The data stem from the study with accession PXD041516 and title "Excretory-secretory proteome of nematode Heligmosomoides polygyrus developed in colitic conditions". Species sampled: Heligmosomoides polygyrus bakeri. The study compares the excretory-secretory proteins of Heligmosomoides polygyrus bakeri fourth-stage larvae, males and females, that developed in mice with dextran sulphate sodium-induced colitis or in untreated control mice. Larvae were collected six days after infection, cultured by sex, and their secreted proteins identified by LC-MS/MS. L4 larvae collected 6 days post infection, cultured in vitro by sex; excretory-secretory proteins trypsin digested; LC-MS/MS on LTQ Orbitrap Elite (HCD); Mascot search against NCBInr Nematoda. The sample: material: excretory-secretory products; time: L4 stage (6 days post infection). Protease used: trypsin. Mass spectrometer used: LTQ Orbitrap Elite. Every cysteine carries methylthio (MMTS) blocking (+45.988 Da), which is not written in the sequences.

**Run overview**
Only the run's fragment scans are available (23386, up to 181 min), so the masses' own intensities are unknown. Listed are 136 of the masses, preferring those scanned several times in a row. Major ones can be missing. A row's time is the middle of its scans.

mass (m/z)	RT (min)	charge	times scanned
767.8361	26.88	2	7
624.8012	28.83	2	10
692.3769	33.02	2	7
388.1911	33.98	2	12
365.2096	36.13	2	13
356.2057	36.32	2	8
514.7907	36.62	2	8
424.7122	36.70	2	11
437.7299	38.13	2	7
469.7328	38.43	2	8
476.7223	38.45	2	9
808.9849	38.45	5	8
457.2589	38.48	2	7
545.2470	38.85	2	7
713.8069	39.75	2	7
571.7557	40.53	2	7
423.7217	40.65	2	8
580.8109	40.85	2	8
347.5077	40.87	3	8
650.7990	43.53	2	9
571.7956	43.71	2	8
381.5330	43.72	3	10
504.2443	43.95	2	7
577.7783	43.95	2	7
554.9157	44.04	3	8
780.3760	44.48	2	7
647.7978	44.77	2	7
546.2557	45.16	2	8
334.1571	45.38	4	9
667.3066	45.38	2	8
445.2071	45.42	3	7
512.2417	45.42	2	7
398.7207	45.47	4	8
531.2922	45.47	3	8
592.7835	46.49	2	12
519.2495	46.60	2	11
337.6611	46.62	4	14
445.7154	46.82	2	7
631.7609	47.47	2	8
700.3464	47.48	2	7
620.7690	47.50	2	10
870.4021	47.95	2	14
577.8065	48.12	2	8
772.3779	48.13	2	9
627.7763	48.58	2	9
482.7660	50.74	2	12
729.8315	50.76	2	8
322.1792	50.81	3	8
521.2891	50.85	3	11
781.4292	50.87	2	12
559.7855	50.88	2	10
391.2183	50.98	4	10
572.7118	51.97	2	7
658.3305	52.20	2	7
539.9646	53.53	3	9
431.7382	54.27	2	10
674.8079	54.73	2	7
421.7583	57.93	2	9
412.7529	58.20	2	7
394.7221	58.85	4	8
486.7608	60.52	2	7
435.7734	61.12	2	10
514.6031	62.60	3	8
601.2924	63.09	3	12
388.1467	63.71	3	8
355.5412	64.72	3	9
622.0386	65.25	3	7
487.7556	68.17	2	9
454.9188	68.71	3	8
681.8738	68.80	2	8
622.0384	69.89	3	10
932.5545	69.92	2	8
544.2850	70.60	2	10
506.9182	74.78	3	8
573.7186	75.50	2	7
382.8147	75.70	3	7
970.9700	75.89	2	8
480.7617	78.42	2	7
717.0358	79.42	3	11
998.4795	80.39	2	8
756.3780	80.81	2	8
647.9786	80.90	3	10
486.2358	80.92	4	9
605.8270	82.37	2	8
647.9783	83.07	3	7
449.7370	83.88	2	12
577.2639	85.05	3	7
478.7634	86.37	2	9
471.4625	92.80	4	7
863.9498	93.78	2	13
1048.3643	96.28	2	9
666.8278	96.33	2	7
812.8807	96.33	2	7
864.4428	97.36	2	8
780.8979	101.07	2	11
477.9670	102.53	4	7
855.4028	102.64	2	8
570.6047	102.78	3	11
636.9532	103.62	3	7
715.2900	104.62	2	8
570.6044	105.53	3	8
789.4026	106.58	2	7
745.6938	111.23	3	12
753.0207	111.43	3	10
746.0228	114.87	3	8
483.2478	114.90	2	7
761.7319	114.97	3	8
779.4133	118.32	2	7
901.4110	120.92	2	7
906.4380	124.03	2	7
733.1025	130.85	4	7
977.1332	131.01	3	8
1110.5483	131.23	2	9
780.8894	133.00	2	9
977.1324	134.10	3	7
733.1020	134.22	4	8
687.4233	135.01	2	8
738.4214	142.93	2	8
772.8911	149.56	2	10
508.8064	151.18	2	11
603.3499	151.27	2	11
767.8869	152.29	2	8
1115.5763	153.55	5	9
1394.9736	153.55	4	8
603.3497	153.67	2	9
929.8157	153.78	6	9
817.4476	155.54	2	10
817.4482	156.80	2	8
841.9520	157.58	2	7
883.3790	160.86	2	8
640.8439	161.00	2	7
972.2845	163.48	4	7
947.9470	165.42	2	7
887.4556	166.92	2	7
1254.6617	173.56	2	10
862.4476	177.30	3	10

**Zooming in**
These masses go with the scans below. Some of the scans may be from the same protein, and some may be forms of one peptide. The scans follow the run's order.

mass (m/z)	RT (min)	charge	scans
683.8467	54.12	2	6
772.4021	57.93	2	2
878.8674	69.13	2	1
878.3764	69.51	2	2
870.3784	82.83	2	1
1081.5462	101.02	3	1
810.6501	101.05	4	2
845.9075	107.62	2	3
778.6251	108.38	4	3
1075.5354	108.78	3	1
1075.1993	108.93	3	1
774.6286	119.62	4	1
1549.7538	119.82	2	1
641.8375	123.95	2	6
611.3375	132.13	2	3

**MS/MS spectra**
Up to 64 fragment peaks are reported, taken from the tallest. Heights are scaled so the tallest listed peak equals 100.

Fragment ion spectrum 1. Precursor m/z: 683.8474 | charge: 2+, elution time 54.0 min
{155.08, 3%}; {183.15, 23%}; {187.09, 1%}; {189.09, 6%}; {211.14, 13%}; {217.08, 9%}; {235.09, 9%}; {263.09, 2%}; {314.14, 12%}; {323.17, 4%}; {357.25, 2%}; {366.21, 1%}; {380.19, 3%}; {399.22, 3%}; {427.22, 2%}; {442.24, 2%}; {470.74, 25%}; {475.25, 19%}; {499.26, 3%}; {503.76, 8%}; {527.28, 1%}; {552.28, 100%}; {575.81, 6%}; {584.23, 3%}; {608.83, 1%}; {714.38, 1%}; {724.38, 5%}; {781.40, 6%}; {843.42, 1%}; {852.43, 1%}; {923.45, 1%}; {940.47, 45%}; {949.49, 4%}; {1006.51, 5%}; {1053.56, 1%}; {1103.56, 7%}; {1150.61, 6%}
What each peak is: 189.09 [a2+], 217.08 [b2+], 314.14 [b3+], 357.25 [y3+], 399.22 [a4+], 427.22 [b4+], 470.74 [y8++], 527.28 [y9++], 575.81 [y10++], 584.23 [int PENNE], 714.38 [y6+], 843.42 [y7+], 923.45 [y8-NH3+], 940.47 [y8+], 1053.56 [y9+], 1150.61 [y10+]
Proposed peptides:
#1 SEPIPENNEPLK (0.99)
From: protein disulfide-isomerase (HPBE_LOCUS18372, A0A183G8Y5)

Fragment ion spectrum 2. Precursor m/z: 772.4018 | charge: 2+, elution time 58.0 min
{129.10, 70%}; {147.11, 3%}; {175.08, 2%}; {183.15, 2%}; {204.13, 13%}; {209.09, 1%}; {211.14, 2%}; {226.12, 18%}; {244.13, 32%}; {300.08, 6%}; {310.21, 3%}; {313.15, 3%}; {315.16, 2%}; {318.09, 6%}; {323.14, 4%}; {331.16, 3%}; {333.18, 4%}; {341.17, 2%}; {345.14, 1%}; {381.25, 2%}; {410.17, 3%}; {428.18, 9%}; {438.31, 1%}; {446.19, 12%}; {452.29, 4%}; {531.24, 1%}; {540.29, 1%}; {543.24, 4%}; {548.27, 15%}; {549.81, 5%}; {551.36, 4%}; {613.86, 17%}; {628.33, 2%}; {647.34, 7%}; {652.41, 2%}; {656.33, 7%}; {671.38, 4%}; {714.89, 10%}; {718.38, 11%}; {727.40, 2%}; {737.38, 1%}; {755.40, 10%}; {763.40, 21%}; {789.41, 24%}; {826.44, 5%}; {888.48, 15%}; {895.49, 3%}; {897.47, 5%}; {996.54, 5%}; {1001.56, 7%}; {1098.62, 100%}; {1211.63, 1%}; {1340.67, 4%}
What each peak is: 129.10 [y1-H2O+], 147.11 [y1+], 204.13 [y2+], 211.14 [int PI], 244.13 [int DK], 300.08 [b3-H2O+], 310.21 [int PIV], 313.15 [int SDK-H2O], 315.16 [y3-H2O+], 318.09 [b3+], 331.16 [int SDK], 333.18 [y3+], 345.14 [int TNE], 381.25 [int PIVA], 428.18 [b4-H2O+], 438.31 [int KPIV], 446.19 [b4+], 452.29 [int PIVAA], 531.24 [y5-NH3+], 540.29 [b11-H2O++], 543.24 [b5+], 548.27 [y5+], 549.81 [y11++], 551.36 [int PIVAAV], 613.86 [y12++], 628.33 [a6+], 647.34 [y6+], 656.33 [b6+], 671.38 [y13++], 714.89 [y14++], 718.38 [y7+], 727.40 [a7+], 737.38 [b7-H2O+], 755.40 [b7+], 763.40 [p-H2O++], 789.41 [y8+], 826.44 [b8+], 888.48 [y9+], 897.47 [b9+], 996.54 [b10+], 1001.56 [y10+], 1098.62 [y11+], 1211.63 [b12+], 1340.67 [b13+]
Proposed peptides:
#1 DSDKPIVAAVTNEGK (0.99)
From: protein disulfide-isomerase (HPBE_LOCUS18372, A0A183G8Y5)

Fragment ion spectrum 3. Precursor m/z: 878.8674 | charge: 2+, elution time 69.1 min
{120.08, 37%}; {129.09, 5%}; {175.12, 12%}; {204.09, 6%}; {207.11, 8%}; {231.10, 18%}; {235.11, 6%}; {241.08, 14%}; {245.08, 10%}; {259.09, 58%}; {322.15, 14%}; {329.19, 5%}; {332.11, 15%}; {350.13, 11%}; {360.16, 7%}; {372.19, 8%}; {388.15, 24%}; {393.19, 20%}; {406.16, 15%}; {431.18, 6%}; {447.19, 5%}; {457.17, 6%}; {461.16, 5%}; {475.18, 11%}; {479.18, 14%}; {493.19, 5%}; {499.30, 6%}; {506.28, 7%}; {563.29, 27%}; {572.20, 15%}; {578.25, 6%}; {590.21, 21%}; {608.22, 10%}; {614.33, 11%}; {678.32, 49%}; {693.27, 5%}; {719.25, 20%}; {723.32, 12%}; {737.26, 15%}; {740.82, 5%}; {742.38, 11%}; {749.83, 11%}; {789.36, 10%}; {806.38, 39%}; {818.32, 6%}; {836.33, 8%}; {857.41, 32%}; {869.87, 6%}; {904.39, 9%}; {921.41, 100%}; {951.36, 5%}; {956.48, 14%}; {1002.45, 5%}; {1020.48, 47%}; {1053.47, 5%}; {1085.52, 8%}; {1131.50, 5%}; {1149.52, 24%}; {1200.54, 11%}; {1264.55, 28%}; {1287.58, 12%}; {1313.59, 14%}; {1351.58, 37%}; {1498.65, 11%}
What each peak is: 120.08 [imm(F)], 175.12 [y1+], 207.11 [int FS-CO], 231.10 [a2+], 235.11 [int FS], 241.08 [b2-H2O+], 245.08 [int DE], 259.09 [b2+], 322.15 [y2+], 329.19 [y3-CH4SO+], 332.11 [int SDE], 350.13 [int FSD], 388.15 [b3-H2O+], 393.19 [y3+], 406.16 [b3+], 431.18 [int SDEV], 475.18 [b4-H2O+], 479.18 [int EFSD], 493.19 [b4+], 499.30 [y5-CH4SO+], 506.28 [y4+], 563.29 [y5+], 590.21 [b5-H2O+], 608.22 [b5+], 614.33 [y6-CH4SO+], 678.32 [y6+], 719.25 [b6-H2O+], 737.26 [b6+], 740.82 [y13-H2O++], 742.38 [y7-CH4SO+], 749.83 [y13++], 789.36 [y7-NH3+], 806.38 [y7+], 818.32 [b7-H2O+], 836.33 [b7+], 857.41 [y8-CH4SO+], 869.87 [p-H2O++], 904.39 [y8-NH3+], 921.41 [y8+], 951.36 [b8+], 956.48 [y9-CH4SO+], 1020.48 [y9+], 1085.52 [y10-CH4SO+], 1131.50 [y10-H2O+], 1149.52 [y10+], 1200.54 [y11-CH4SO+], 1264.55 [y11+], 1287.58 [y12-CH4SO+], 1351.58 [y12+], 1498.65 [y13+]
Proposed peptides:
#1 EEFSDEVDQN(+0.98)GLAM(+15.99)R (0.99)
From: protein disulfide-isomerase (HPBE_LOCUS18372, A0A183G8Y5)

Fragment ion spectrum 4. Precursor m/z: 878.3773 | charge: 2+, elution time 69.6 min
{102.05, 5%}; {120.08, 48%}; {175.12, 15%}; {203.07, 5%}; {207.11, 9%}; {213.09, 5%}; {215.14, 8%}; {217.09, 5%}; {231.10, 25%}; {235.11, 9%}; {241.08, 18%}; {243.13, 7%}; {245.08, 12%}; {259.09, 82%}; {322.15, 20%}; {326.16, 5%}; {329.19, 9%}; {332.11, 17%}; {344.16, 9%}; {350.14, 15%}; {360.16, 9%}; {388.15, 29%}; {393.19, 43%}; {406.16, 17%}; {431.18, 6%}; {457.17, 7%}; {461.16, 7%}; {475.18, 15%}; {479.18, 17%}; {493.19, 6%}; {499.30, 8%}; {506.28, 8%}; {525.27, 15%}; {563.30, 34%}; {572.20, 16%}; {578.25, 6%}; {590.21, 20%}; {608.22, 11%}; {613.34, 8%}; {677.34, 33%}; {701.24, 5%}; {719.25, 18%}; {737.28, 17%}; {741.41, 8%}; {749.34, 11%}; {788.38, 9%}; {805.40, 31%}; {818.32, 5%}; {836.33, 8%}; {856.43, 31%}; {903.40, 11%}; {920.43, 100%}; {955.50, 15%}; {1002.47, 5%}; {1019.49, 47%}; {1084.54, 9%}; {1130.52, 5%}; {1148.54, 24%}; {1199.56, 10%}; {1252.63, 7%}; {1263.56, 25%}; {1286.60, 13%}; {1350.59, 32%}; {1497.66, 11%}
Relative to scan 3, the neutral mass is about 0.98 Da lighter. Recurring here: that scan's b4+, b5+, b7+, y1+, y2+, y3+, y4+ and y5+. Moved by the same mass: scan 3's y6+ to 677.34, y7+ to 805.40, y8+ to 920.43, y9+ to 1019.49, y10+ to 1148.54.
What each peak is: 102.05 [a1+], 120.08 [imm(F)], 175.12 [y1+], 203.07 [int SD], 207.11 [int FS-CO], 231.10 [a2+], 235.11 [int FS], 241.08 [b2-H2O+], 245.08 [int DE], 259.09 [b2+], 322.15 [y2+], 329.19 [y3-CH4SO+], 332.11 [int SDE], 350.14 [int FSD], 388.15 [b3-H2O+], 393.19 [y3+], 406.16 [b3+], 431.18 [int SDEV], 475.18 [b4-H2O+], 479.18 [int EFSD], 493.19 [b4+], 499.30 [y5-CH4SO+], 506.28 [y4+], 563.30 [y5+], 590.21 [b5-H2O+], 608.22 [b5+], 613.34 [y6-CH4SO+], 677.34 [y6+], 719.25 [b6-H2O+], 749.34 [y13++], 788.38 [y7-NH3+], 805.40 [y7+], 818.32 [b7-H2O+], 836.33 [b7+], 856.43 [y8-CH4SO+], 903.40 [y8-NH3+], 920.43 [y8+], 955.50 [y9-CH4SO+], 1002.47 [y9-NH3+], 1019.49 [y9+], 1084.54 [y10-CH4SO+], 1130.52 [y10-H2O+], 1148.54 [y10+], 1199.56 [y11-CH4SO+], 1263.56 [y11+], 1286.60 [y12-CH4SO+], 1350.59 [y12+], 1497.66 [y13+]
Proposed peptides:
#1 EEFSDEVDQNGLAM(+15.99)R (0.99)
From: protein disulfide-isomerase (HPBE_LOCUS18372, A0A183G8Y5)

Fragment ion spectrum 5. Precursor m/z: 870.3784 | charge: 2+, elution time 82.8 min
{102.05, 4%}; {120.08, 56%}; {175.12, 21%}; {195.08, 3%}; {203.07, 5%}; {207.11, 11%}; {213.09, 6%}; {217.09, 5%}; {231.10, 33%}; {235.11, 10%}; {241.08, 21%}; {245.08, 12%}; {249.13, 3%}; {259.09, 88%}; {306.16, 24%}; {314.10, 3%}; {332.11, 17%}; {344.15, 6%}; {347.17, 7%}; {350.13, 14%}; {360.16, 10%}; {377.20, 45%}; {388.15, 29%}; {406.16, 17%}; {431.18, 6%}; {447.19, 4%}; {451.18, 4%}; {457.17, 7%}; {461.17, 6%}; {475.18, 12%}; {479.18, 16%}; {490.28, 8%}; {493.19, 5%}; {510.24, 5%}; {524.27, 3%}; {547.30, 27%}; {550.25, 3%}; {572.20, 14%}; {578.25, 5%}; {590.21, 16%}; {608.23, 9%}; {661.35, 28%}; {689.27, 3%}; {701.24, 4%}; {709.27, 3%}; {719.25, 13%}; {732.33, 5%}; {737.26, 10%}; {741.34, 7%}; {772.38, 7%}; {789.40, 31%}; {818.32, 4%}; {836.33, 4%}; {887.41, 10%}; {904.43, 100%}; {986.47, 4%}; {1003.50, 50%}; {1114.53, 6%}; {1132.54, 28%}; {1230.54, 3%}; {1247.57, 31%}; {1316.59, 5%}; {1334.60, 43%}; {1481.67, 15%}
Against scan 4, the neutral mass is about 16.00 Da lighter. Recurring here: that scan's b2+, b3+, b4+, b5+, b7+ and y1+. Shifted by that mass: scan 4's y2+ to 306.16, y3+ to 377.20, y4+ to 490.28, y5+ to 547.30, y6+ to 661.35.
What each peak is: 102.05 [a1+], 120.08 [imm(F)], 175.12 [y1+], 203.07 [int SD], 207.11 [int FS-CO], 231.10 [a2+], 235.11 [int FS], 241.08 [b2-H2O+], 245.08 [int DE], 259.09 [b2+], 306.16 [y2+], 314.10 [int SDE-H2O], 332.11 [int SDE], 344.15 [int DEV], 350.13 [int FSD], 377.20 [y3+], 388.15 [b3-H2O+], 406.16 [b3+], 431.18 [int SDEV], 475.18 [b4-H2O+], 479.18 [int EFSD], 490.28 [y4+], 493.19 [b4+], 547.30 [y5+], 590.21 [b5-H2O+], 608.23 [b5+], 661.35 [y6+], 709.27 [a6+], 719.25 [b6-H2O+], 732.33 [y13-H2O++], 737.26 [b6+], 741.34 [y13++], 772.38 [y7-NH3+], 789.40 [y7+], 818.32 [b7-H2O+], 836.33 [b7+], 887.41 [y8-NH3+], 904.43 [y8+], 986.47 [y9-NH3+], 1003.50 [y9+], 1114.53 [y10-H2O+], 1132.54 [y10+], 1230.54 [y11-NH3+], 1247.57 [y11+], 1316.59 [y12-H2O+], 1334.60 [y12+], 1481.67 [y13+]
Proposed peptides:
#1 EEFSDEVDQNGLAMR (0.99)
From: protein disulfide-isomerase (HPBE_LOCUS18372, A0A183G8Y5)

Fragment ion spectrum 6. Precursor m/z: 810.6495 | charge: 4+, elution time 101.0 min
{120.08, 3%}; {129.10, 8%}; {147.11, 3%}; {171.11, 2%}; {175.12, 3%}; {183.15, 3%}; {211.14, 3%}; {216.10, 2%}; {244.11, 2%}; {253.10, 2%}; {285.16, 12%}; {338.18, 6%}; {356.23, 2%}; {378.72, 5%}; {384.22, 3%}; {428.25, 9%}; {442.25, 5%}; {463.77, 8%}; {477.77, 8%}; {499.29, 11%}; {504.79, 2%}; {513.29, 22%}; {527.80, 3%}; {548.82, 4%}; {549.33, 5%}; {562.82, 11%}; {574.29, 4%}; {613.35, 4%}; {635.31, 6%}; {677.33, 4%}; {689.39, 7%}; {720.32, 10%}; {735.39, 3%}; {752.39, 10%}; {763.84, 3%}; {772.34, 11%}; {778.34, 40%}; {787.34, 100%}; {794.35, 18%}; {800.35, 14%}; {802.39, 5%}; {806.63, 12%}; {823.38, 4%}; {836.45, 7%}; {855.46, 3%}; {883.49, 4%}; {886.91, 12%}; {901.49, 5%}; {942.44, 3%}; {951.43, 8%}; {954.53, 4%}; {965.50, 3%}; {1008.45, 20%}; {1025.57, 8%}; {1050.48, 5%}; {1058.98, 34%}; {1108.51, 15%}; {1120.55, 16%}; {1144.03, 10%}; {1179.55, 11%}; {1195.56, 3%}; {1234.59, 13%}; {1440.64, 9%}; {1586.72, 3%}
What each peak is: 120.08 [imm(F)], 129.10 [y1-H2O+], 147.11 [y1+], 356.23 [y3-H2O+], 442.25 [b8++], 477.77 [b9++], 513.29 [b10++], 562.82 [b11++], 574.29 [b5+], 613.35 [b12++], 689.39 [y6+], 720.32 [y12++], 836.45 [y7+], 883.49 [b8+], 954.53 [b9+], 965.50 [y8+], 1025.57 [b10+], 1195.56 [y10+], 1586.72 [y13+]
Proposed peptides:
#1 KDSDKPIVAAVTNEGKFPM(+15.99)DDEFSVENLK (0.90)
From: protein disulfide-isomerase (HPBE_LOCUS18372, A0A183G8Y5)

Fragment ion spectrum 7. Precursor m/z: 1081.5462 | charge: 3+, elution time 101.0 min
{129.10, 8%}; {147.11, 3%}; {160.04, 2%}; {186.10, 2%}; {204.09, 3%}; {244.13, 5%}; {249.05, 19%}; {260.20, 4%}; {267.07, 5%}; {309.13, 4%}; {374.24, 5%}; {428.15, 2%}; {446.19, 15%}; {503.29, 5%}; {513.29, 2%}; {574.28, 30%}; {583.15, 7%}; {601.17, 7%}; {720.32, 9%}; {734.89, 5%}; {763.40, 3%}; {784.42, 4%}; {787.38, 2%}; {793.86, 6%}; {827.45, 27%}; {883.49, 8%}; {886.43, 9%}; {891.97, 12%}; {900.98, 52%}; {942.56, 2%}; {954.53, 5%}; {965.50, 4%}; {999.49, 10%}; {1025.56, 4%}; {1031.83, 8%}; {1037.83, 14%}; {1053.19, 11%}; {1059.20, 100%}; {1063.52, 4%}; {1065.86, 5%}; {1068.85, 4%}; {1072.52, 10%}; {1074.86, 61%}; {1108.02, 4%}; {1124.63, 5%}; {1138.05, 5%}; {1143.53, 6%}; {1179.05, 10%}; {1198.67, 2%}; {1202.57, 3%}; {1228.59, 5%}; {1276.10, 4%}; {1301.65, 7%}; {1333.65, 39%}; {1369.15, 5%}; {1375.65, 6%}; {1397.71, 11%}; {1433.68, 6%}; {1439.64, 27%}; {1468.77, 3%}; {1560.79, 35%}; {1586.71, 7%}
What each peak is: 129.10 [y1-H2O+], 147.11 [y1+], 244.13 [b2+], 260.20 [y2+], 374.24 [y3+], 446.19 [b4+], 503.29 [y4+], 513.29 [b10++], 574.28 [b5+], 720.32 [y12++], 734.89 [b14++], 763.40 [b15++], 784.42 [b7+], 793.86 [y13++], 827.45 [b16++], 883.49 [b8+], 891.97 [b17-H2O++], 900.98 [b17++], 954.53 [b9+], 965.50 [y8+], 999.49 [y27+++], 1025.56 [b10+], 1037.83 [y28+++], 1059.20 [p-CH4SO+++], 1074.86 [p-NH3+++], 1108.02 [y19++], 1124.63 [b11+], 1138.05 [b21++], 1143.53 [y20++], 1179.05 [y21++], 1202.57 [b22++], 1228.59 [y22++], 1276.10 [b23++], 1333.65 [y24++], 1369.15 [b25++], 1397.71 [y25++], 1433.68 [b26++], 1439.64 [y12+], 1468.77 [b14+], 1586.71 [y13+]
Proposed peptides:
#1 KDSDKPIVAAVTNEGKFPM(+15.99)DDEFSVENLK isolated at M+3 (0.80)
#2 KDSDKPIVAAVTNEGKFP(+15.99)MDDEFSVENLK isolated at M+3 (0.10)
The doubt is over which residue is modified.
From: protein disulfide-isomerase (HPBE_LOCUS18372, A0A183G8Y5)

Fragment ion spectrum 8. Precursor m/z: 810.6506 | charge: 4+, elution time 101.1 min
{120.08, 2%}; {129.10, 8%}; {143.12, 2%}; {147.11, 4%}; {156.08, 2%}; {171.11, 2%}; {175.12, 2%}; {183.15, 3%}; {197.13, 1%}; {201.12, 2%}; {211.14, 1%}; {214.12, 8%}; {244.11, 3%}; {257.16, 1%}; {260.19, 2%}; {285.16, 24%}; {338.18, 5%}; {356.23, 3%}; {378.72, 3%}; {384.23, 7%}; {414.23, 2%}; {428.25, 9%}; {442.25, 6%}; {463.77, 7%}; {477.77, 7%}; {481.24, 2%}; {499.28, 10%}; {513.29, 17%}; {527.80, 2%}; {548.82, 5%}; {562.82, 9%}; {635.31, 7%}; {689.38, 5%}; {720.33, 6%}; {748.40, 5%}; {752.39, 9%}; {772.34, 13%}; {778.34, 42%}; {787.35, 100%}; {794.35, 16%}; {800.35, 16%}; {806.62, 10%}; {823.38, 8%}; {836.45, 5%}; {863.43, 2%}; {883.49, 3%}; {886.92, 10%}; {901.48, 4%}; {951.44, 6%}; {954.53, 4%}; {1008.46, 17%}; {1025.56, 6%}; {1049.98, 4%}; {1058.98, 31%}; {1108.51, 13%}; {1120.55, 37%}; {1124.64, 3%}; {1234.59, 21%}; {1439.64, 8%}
Same precursor as scan 6 and at about the same time. Recurring here: scan 6's b9++, b10+, b10++, b11++, y1+, y6+, y7+ and y12++.
What each peak is: 120.08 [imm(F)], 129.10 [y1-H2O+], 147.11 [y1+], 260.19 [y2+], 356.23 [y3-H2O+], 442.25 [b8++], 477.77 [b9++], 513.29 [b10++], 562.82 [b11++], 689.38 [y6+], 720.33 [y12++], 836.45 [y7+], 883.49 [b8+], 954.53 [b9+], 1025.56 [b10+], 1049.98 [y18-NH3++], 1124.64 [b11+], 1439.64 [y12+]
Proposed peptides:
#1 KDSDKPIVAAVTNEGKFPM(+15.99)DDEFSVENLK (0.90)
From: protein disulfide-isomerase (HPBE_LOCUS18372, A0A183G8Y5)

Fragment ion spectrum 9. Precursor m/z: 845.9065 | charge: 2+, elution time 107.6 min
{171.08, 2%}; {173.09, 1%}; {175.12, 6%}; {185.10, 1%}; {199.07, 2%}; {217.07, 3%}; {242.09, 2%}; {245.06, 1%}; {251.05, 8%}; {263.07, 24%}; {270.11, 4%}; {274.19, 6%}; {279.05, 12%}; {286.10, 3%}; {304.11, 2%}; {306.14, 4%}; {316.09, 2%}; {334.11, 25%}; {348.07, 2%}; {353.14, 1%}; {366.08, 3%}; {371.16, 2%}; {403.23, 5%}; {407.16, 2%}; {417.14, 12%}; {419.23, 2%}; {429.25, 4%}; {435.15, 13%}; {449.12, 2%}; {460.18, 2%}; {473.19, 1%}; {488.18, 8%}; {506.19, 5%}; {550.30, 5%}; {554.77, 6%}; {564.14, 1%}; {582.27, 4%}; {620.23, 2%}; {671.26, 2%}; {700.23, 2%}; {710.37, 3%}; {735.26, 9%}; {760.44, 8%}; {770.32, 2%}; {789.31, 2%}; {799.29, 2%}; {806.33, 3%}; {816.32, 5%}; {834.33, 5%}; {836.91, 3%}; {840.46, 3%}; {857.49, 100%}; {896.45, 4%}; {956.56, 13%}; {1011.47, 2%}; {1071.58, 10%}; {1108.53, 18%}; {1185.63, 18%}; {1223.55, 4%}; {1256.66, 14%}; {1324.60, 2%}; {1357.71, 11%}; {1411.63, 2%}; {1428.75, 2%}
What each peak is: 173.09 [int AT], 175.12 [y1+], 199.07 [b2-CH4SO+], 245.06 [b2-H2O+], 263.07 [b2+], 270.11 [b3-CH4SO+], 274.19 [y2+], 316.09 [b3-H2O+], 334.11 [b3+], 371.16 [b4-CH4SO+], 403.23 [y3+], 407.16 [a4+], 417.14 [b4-H2O+], 429.25 [y7++], 435.15 [b4+], 488.18 [b5-H2O+], 506.19 [b5+], 550.30 [y4+], 620.23 [b6+], 671.26 [b7-CH4SO+], 735.26 [b7+], 760.44 [y6+], 806.33 [a8+], 816.32 [b8-H2O+], 834.33 [b8+], 836.91 [p-H2O++], 840.46 [y7-NH3+], 857.49 [y7+], 956.56 [y8+], 1071.58 [y9+], 1185.63 [y10+], 1256.66 [y11+], 1357.71 [y12+], 1428.75 [y13+]
Proposed peptides:
#1 M(+15.99)DATANDVPPLFEVR (0.99)
From: protein disulfide-isomerase (HPBE_LOCUS18372, A0A183G8Y5)

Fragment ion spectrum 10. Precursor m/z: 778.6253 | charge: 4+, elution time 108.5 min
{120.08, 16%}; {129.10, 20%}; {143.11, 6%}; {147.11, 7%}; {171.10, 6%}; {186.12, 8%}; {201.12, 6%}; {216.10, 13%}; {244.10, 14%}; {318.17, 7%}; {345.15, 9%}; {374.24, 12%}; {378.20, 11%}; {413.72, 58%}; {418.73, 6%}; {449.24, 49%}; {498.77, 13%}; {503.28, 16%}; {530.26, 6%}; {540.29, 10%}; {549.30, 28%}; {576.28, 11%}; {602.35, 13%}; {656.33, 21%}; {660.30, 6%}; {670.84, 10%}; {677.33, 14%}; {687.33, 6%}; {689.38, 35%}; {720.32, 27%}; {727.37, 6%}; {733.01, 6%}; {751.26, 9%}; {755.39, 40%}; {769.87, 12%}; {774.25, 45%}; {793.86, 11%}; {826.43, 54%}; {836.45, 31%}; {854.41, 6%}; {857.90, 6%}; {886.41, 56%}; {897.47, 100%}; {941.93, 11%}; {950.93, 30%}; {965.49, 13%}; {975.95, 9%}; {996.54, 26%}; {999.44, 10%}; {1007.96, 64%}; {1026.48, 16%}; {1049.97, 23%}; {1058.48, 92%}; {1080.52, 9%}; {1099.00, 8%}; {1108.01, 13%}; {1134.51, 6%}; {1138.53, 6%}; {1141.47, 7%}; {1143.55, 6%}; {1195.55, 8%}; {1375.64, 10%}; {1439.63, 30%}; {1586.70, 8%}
Relative to scan 6, this peptide measures about 128.10 Da lighter. Recurring here: scan 6's y1+, y6+, y7+, y8+, y10+, y12++ and y13+. Shifted by that mass, divided by the ion's charge: that scan's b8+ to 755.39 (b7+ here), b8++ to 378.20 (b7++ here), b9+ to 826.43 (b8+ here), b9++ to 413.72 (b8++ here), b10+ to 897.47 (b9+ here).
What each peak is: 120.08 [imm(F)], 147.11 [y1+], 186.12 [int GK], 216.10 [int TN], 374.24 [y3+], 378.20 [b7++], 413.72 [b8++], 418.73 [y7++], 449.24 [b9++], 498.77 [b10++], 503.28 [y4+], 540.29 [b11-H2O++], 549.30 [b11++], 602.35 [y5+], 656.33 [b6+], 670.84 [b13++], 689.38 [y6+], 720.32 [y12++], 751.26 [int PM(+15.99)DDEF], 755.39 [b7+], 793.86 [y13++], 826.43 [b8+], 836.45 [y7+], 854.41 [y15-CH4SO++], 857.90 [y14++], 886.41 [y15++], 897.47 [b9+], 941.93 [y16-H2O++], 950.93 [y16++], 965.49 [y8+], 975.95 [y17-CH4SO++], 996.54 [b10+], 999.44 [y17-NH3++], 1007.96 [y17++], 1026.48 [y18-CH4SO++], 1049.97 [y18-NH3++], 1058.48 [y18++], 1080.52 [y9+], 1099.00 [y19-H2O++], 1108.01 [y19++], 1138.53 [b21++], 1195.55 [y10+], 1375.64 [y12-CH4SO+], 1439.63 [y12+], 1586.70 [y13+]
Proposed peptides:
#1 DSDKPIVAAVTNEGKFPM(+15.99)DDEFSVENLK (0.99)
From: protein disulfide-isomerase (HPBE_LOCUS18372, A0A183G8Y5)

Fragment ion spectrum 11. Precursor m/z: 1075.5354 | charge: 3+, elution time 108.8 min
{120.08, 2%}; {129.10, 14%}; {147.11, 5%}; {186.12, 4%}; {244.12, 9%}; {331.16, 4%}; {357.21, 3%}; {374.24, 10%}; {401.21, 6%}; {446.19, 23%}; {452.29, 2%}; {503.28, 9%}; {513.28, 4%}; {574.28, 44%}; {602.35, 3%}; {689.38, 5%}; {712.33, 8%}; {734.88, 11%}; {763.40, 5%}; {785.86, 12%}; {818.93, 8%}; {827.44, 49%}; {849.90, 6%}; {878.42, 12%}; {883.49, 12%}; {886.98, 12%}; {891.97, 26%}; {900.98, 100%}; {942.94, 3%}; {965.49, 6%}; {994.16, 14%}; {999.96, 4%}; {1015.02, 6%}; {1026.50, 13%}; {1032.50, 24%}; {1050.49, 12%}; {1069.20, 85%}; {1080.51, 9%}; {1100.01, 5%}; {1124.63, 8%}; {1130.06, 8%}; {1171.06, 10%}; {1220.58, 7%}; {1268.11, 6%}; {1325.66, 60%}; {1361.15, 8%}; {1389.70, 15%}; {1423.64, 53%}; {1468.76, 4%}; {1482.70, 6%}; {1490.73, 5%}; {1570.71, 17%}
What each peak is: 120.08 [imm(F)], 129.10 [y1-H2O+], 147.11 [y1+], 331.16 [b3+], 374.24 [y3+], 446.19 [b4+], 452.29 [int PIVAA], 503.28 [y4+], 513.28 [b10++], 574.28 [b5+], 602.35 [y5+], 689.38 [y6+], 712.33 [y12++], 734.88 [b14++], 763.40 [b15++], 785.86 [y13++], 818.93 [b16-NH3++], 827.44 [b16++], 849.90 [y14++], 878.42 [y15++], 883.49 [b8+], 891.97 [b17-H2O++], 900.98 [b17++], 942.94 [y16++], 965.49 [y8+], 994.16 [y27+++], 999.96 [y17++], 1015.02 [b19++], 1032.50 [y28+++], 1050.49 [y18++], 1069.20 [p-H2O+++], 1080.51 [y9+], 1100.01 [y19++], 1124.63 [b11+], 1130.06 [b21++], 1171.06 [y21++], 1220.58 [y22++], 1268.11 [b23++], 1325.66 [y24++], 1361.15 [b25++], 1389.70 [y25++], 1423.64 [y12+], 1468.76 [b14+], 1482.70 [b27++], 1490.73 [y27++], 1570.71 [y13+]
Proposed peptides:
#1 KDSDKPIVAAVTNEGKFPMDDEFSVENLK isolated at M+1 (0.99)
From: protein disulfide-isomerase (HPBE_LOCUS18372, A0A183G8Y5)

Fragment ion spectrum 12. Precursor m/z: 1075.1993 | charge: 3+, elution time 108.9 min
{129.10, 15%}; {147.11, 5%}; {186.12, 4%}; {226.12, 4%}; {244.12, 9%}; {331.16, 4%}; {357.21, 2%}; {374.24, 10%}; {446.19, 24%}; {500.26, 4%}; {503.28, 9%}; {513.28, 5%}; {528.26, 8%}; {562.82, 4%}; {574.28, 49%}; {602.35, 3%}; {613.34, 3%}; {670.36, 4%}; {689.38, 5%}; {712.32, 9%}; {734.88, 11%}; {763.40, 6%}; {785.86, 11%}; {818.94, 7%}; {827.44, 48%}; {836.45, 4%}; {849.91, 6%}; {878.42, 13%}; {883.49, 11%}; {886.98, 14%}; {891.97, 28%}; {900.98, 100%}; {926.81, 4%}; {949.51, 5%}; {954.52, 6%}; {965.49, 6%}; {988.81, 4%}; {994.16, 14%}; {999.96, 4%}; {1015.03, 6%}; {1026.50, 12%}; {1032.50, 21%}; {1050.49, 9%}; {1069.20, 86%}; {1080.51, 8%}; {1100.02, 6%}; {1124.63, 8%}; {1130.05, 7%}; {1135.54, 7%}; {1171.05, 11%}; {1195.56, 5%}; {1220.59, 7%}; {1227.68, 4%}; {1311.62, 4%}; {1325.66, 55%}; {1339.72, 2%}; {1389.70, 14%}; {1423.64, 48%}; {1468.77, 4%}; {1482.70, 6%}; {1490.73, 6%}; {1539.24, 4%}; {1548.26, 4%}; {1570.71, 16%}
Against scan 6, this peptide measures about 15.99 Da lighter. The peaks in common include scan 6's b9+, b10++, b11++, b12++, y1+, y6+, y7+ and y8+. Moved by the same mass, divided by the ion's charge: that scan's y12++ to 712.32, y13+ to 1570.71.
What each peak is: 129.10 [y1-H2O+], 147.11 [y1+], 226.12 [b2-H2O+], 331.16 [b3+], 374.24 [y3+], 446.19 [b4+], 503.28 [y4+], 513.28 [b10++], 562.82 [b11++], 574.28 [b5+], 602.35 [y5+], 613.34 [b12++], 670.36 [b13++], 689.38 [y6+], 712.32 [y12++], 734.88 [b14++], 763.40 [b15++], 785.86 [y13++], 818.94 [b16-NH3++], 827.44 [b16++], 836.45 [y7+], 849.91 [y14++], 878.42 [y15++], 883.49 [b8+], 891.97 [b17-H2O++], 900.98 [b17++], 954.52 [b9+], 965.49 [y8+], 994.16 [y27+++], 999.96 [y17++], 1015.03 [b19++], 1032.50 [y28+++], 1050.49 [y18++], 1069.20 [p-H2O+++], 1080.51 [y9+], 1100.02 [y19++], 1124.63 [b11+], 1130.05 [b21++], 1135.54 [y20++], 1171.05 [y21++], 1220.59 [y22++], 1311.62 [b24++], 1325.66 [y24++], 1339.72 [b13+], 1389.70 [y25++], 1423.64 [y12+], 1468.77 [b14+], 1482.70 [b27++], 1490.73 [y27++], 1539.24 [b28++], 1548.26 [y28++], 1570.71 [y13+]
Proposed peptides:
#1 KDSDKPIVAAVTNEGKFPMDDEFSVENLK (0.99)
From: protein disulfide-isomerase (HPBE_LOCUS18372, A0A183G8Y5)

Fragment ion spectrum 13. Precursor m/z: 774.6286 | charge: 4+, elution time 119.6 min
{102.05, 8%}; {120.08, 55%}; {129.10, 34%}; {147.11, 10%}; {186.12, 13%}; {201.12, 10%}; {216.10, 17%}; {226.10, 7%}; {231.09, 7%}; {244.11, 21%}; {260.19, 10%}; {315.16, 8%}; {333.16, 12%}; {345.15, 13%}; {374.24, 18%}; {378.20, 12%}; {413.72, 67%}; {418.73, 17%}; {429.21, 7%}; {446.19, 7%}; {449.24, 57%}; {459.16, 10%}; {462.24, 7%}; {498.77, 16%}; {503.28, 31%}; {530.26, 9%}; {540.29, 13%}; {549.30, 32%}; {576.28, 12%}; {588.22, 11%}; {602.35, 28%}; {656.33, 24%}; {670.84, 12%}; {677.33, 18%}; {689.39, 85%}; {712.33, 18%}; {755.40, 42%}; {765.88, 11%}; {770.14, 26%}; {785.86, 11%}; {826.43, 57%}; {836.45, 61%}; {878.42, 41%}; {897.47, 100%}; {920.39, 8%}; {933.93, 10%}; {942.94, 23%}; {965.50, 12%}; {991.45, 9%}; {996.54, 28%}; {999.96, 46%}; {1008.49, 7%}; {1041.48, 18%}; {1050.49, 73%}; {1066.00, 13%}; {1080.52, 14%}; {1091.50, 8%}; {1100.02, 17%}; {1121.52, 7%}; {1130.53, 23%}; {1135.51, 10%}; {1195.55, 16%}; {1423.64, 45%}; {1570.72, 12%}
Compared with scan 10, the neutral mass is about 15.99 Da lighter. Recurring here: that scan's y4+, y5+, y6+, y7+, y7++, y8+, y9+ and y10+. Moved by the same mass, divided by the ion's charge: that scan's b21++ to 1130.53, y12+ to 1423.64, y12++ to 712.33, y13+ to 1570.72, y13++ to 785.86.
What each peak is: 102.05 [imm(E)], 120.08 [imm(F)], 147.11 [y1+], 186.12 [int GK], 216.10 [int TN], 315.16 [int VTN], 374.24 [y3+], 378.20 [b7++], 413.72 [b8++], 418.73 [y7++], 429.21 [int NEGK], 446.19 [b4+], 449.24 [b9++], 459.16 [int PMDD], 462.24 [int EGKF], 498.77 [b10++], 503.28 [y4+], 540.29 [b11-H2O++], 549.30 [b11++], 602.35 [y5+], 656.33 [b6+], 670.84 [b13++], 689.39 [y6+], 712.33 [y12++], 755.40 [b7+], 785.86 [y13++], 826.43 [b8+], 836.45 [y7+], 878.42 [y15++], 897.47 [b9+], 933.93 [y16-H2O++], 942.94 [y16++], 965.50 [y8+], 991.45 [y17-NH3++], 996.54 [b10+], 999.96 [y17++], 1008.49 [b19++], 1041.48 [y18-H2O++], 1050.49 [y18++], 1066.00 [b20++], 1080.52 [y9+], 1091.50 [y19-NH3++], 1100.02 [y19++], 1121.52 [b21-H2O++], 1130.53 [b21++], 1195.55 [y10+], 1423.64 [y12+], 1570.72 [y13+]
Proposed peptides:
#1 DSDKPIVAAVTNEGKFPMDDEFSVENLK (0.99)
From: protein disulfide-isomerase (HPBE_LOCUS18372, A0A183G8Y5)

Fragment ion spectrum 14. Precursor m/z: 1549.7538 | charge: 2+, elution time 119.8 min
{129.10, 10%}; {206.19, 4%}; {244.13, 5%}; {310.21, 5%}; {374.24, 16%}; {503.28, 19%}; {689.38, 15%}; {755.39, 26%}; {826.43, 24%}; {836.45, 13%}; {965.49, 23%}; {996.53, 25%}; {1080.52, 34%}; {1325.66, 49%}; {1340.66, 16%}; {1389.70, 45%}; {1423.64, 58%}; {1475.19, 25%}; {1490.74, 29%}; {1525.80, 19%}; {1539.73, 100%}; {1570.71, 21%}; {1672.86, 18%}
What each peak is: 129.10 [y1-H2O+], 244.13 [int DK], 310.21 [int PIV], 374.24 [y3+], 503.28 [y4+], 689.38 [y6+], 755.39 [b7+], 826.43 [b8+], 836.45 [y7+], 965.49 [y8+], 996.53 [b10+], 1080.52 [y9+], 1325.66 [y24++], 1340.66 [b13+], 1389.70 [y25++], 1423.64 [y12+], 1475.19 [b27++], 1490.74 [y27++], 1525.80 [b15+], 1539.73 [p-NH3++], 1570.71 [y13+], 1672.86 [b16+]
Proposed peptides:
#1 DSDKPIVAAVTNEGKFPMDDEFSVENLK isolated at M+3 (0.99)
From: protein disulfide-isomerase (HPBE_LOCUS18372, A0A183G8Y5)

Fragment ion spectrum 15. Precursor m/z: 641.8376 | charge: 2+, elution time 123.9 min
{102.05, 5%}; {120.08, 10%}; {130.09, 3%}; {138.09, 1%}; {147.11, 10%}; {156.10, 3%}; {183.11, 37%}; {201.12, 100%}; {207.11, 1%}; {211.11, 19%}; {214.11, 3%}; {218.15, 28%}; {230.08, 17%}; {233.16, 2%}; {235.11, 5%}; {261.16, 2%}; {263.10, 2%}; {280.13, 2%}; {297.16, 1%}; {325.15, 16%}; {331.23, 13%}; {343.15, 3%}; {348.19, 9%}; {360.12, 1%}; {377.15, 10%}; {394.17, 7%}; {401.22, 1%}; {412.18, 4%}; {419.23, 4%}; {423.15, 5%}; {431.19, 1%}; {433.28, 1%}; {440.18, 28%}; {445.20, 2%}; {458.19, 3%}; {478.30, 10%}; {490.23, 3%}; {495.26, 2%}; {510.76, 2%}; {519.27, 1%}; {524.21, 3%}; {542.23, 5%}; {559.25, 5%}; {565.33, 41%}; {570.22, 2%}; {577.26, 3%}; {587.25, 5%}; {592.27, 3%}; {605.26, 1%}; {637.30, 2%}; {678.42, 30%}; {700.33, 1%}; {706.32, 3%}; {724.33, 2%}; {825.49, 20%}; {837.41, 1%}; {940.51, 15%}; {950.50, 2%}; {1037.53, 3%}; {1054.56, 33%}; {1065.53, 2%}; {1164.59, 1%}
What each peak is: 102.05 [a1+], 120.08 [imm(F)], 130.09 [y1-NH3+], 147.11 [y1+], 201.12 [a2+], 207.11 [int SF-CO], 211.11 [b2-H2O+], 218.15 [y2+], 230.08 [int ND], 233.16 [int FI-CO], 235.11 [int SF], 261.16 [int FI], 263.10 [int DF], 325.15 [b3-H2O+], 348.19 [int FIS], 377.15 [int NDF], 419.23 [int SFIA], 440.18 [b4-H2O+], 458.19 [b4+], 478.30 [y4+], 490.23 [int NDFI], 495.26 [int FISF], 519.27 [y9-NH3++], 565.33 [y5+], 577.26 [a5+], 587.25 [b5-H2O+], 605.26 [b5+], 678.42 [y6+], 700.33 [b6-H2O+], 825.49 [y7+], 940.51 [y8+], 1037.53 [y9-NH3+], 1054.56 [y9+], 1065.53 [b9+]
Proposed peptides:
#1 EVNDFISFIAK (0.99)
From: protein disulfide-isomerase (HPBE_LOCUS18372, A0A183G8Y5)

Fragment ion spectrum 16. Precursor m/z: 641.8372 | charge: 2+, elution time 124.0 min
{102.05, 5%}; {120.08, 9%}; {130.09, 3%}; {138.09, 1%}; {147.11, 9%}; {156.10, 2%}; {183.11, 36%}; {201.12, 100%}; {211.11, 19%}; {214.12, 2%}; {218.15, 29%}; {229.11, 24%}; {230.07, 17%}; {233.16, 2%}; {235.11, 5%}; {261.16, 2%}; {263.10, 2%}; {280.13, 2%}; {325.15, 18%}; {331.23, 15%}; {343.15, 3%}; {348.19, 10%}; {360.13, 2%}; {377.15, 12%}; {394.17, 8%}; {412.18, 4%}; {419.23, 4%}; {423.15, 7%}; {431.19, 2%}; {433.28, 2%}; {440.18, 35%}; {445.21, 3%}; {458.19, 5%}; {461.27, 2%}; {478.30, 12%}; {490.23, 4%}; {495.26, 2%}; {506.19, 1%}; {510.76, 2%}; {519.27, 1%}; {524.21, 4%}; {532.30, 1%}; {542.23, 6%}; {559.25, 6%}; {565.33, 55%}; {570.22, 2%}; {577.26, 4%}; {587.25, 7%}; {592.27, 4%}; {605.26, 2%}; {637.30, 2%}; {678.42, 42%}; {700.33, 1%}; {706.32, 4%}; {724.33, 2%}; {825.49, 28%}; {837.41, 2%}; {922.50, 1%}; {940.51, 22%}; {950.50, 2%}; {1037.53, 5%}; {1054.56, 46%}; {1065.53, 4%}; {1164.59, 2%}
Same precursor as scan 15 and at about the same time. Shared peaks include scan 15's y1+, y2+, y4+, y5+, y6+, y7+, y8+ and y9+.
What each peak is: 102.05 [a1+], 120.08 [imm(F)], 130.09 [y1-NH3+], 147.11 [y1+], 201.12 [a2+], 211.11 [b2-H2O+], 214.12 [int VN], 218.15 [y2+], 230.07 [int ND], 233.16 [int FI-CO], 235.11 [int SF], 261.16 [int FI], 263.10 [int DF], 325.15 [b3-H2O+], 348.19 [int FIS], 377.15 [int NDF], 419.23 [int SFIA], 440.18 [b4-H2O+], 458.19 [b4+], 461.27 [y4-NH3+], 478.30 [y4+], 490.23 [int NDFI], 495.26 [int FISF], 519.27 [y9-NH3++], 565.33 [y5+], 577.26 [a5+], 587.25 [b5-H2O+], 605.26 [b5+], 678.42 [y6+], 700.33 [b6-H2O+], 825.49 [y7+], 922.50 [y8-H2O+], 940.51 [y8+], 1037.53 [y9-NH3+], 1054.56 [y9+], 1065.53 [b9+]
Proposed peptides:
#1 EVNDFISFIAK (0.99)
From: protein disulfide-isomerase (HPBE_LOCUS18372, A0A183G8Y5)

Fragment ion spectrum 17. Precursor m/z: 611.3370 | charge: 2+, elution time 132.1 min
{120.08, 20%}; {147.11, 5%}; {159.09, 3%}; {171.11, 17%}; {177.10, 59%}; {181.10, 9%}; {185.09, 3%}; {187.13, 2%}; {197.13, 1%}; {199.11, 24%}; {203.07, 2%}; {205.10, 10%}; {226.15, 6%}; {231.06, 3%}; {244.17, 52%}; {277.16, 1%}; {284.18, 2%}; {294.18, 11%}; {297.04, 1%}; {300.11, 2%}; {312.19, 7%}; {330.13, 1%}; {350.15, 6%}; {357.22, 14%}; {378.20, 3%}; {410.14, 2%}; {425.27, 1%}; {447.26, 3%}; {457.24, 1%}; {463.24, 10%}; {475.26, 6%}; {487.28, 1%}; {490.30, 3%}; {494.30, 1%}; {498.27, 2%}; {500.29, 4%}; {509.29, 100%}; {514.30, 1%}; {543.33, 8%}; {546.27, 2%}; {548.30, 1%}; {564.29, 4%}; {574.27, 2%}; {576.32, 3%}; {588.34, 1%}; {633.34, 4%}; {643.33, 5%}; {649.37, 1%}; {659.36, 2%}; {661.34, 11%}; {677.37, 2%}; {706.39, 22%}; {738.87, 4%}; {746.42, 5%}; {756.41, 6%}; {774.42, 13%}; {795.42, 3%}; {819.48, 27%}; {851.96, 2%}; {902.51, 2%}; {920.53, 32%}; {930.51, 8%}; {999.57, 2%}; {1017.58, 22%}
What each peak is: 120.08 [imm(F)], 147.11 [y1+], 159.09 [imm(W)], 171.11 [int PT-CO], 177.10 [a2+], 181.10 [int PT-H2O], 199.11 [int PT], 205.10 [b2+], 226.15 [y2-H2O+], 244.17 [y2+], 294.18 [int PTI-H2O], 312.19 [int PTI], 350.15 [int YW], 378.20 [int TIY], 463.24 [int IYW], 475.26 [int PTIY], 498.27 [b5-H2O+], 500.29 [y8-H2O++], 509.29 [y8++], 543.33 [y4+], 576.32 [int IYWL], 661.34 [b6-H2O+], 706.39 [y5+], 774.42 [int PTIYWL], 819.48 [y6+], 902.51 [y7-H2O+], 920.53 [y7+], 999.57 [y8-H2O+], 1017.58 [y8+]
Proposed peptides:
#1 GFPTIYWLPK (0.99)
From: protein disulfide-isomerase (HPBE_LOCUS18372, A0A183G8Y5)

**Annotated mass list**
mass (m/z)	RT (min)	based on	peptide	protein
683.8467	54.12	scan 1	SEPIPENNEPLK	protein disulfide-isomerase (A0A183G8Y5)
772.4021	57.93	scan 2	DSDKPIVAAVTNEGK	protein disulfide-isomerase (A0A183G8Y5)
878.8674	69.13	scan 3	EEFSDEVDQN(+0.98)GLAM(+15.99)R	protein disulfide-isomerase (A0A183G8Y5)
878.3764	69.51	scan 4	EEFSDEVDQNGLAM(+15.99)R	protein disulfide-isomerase (A0A183G8Y5)
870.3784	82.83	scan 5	EEFSDEVDQNGLAMR	protein disulfide-isomerase (A0A183G8Y5)
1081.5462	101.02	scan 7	KDSDKPIVAAVTNEGKFPM(+15.99)DDEFSVENLK isolated at M+3 (site uncertain)	protein disulfide-isomerase (A0A183G8Y5)
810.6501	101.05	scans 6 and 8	KDSDKPIVAAVTNEGKFPM(+15.99)DDEFSVENLK	protein disulfide-isomerase (A0A183G8Y5)
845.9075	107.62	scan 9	M(+15.99)DATANDVPPLFEVR	protein disulfide-isomerase (A0A183G8Y5)
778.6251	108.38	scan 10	DSDKPIVAAVTNEGKFPM(+15.99)DDEFSVENLK	protein disulfide-isomerase (A0A183G8Y5)
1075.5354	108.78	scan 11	KDSDKPIVAAVTNEGKFPMDDEFSVENLK isolated at M+1	protein disulfide-isomerase (A0A183G8Y5)
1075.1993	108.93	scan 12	KDSDKPIVAAVTNEGKFPMDDEFSVENLK	protein disulfide-isomerase (A0A183G8Y5)
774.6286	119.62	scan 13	DSDKPIVAAVTNEGKFPMDDEFSVENLK	protein disulfide-isomerase (A0A183G8Y5)
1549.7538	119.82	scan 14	DSDKPIVAAVTNEGKFPMDDEFSVENLK isolated at M+3	protein disulfide-isomerase (A0A183G8Y5)
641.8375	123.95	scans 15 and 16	EVNDFISFIAK	protein disulfide-isomerase (A0A183G8Y5)
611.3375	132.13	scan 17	GFPTIYWLPK	protein disulfide-isomerase (A0A183G8Y5)

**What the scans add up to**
- Scans 1, 2, 3, 4, 5, 6, 7, 8, 9, 10, 11, 12, 13, 14, 15, 16 and 17: 8 peptides of protein disulfide-isomerase (HPBE_LOCUS18372, A0A183G8Y5). These scans cover residues 249-292, 309-320, 364-388 and 402-412 of its 432 residues.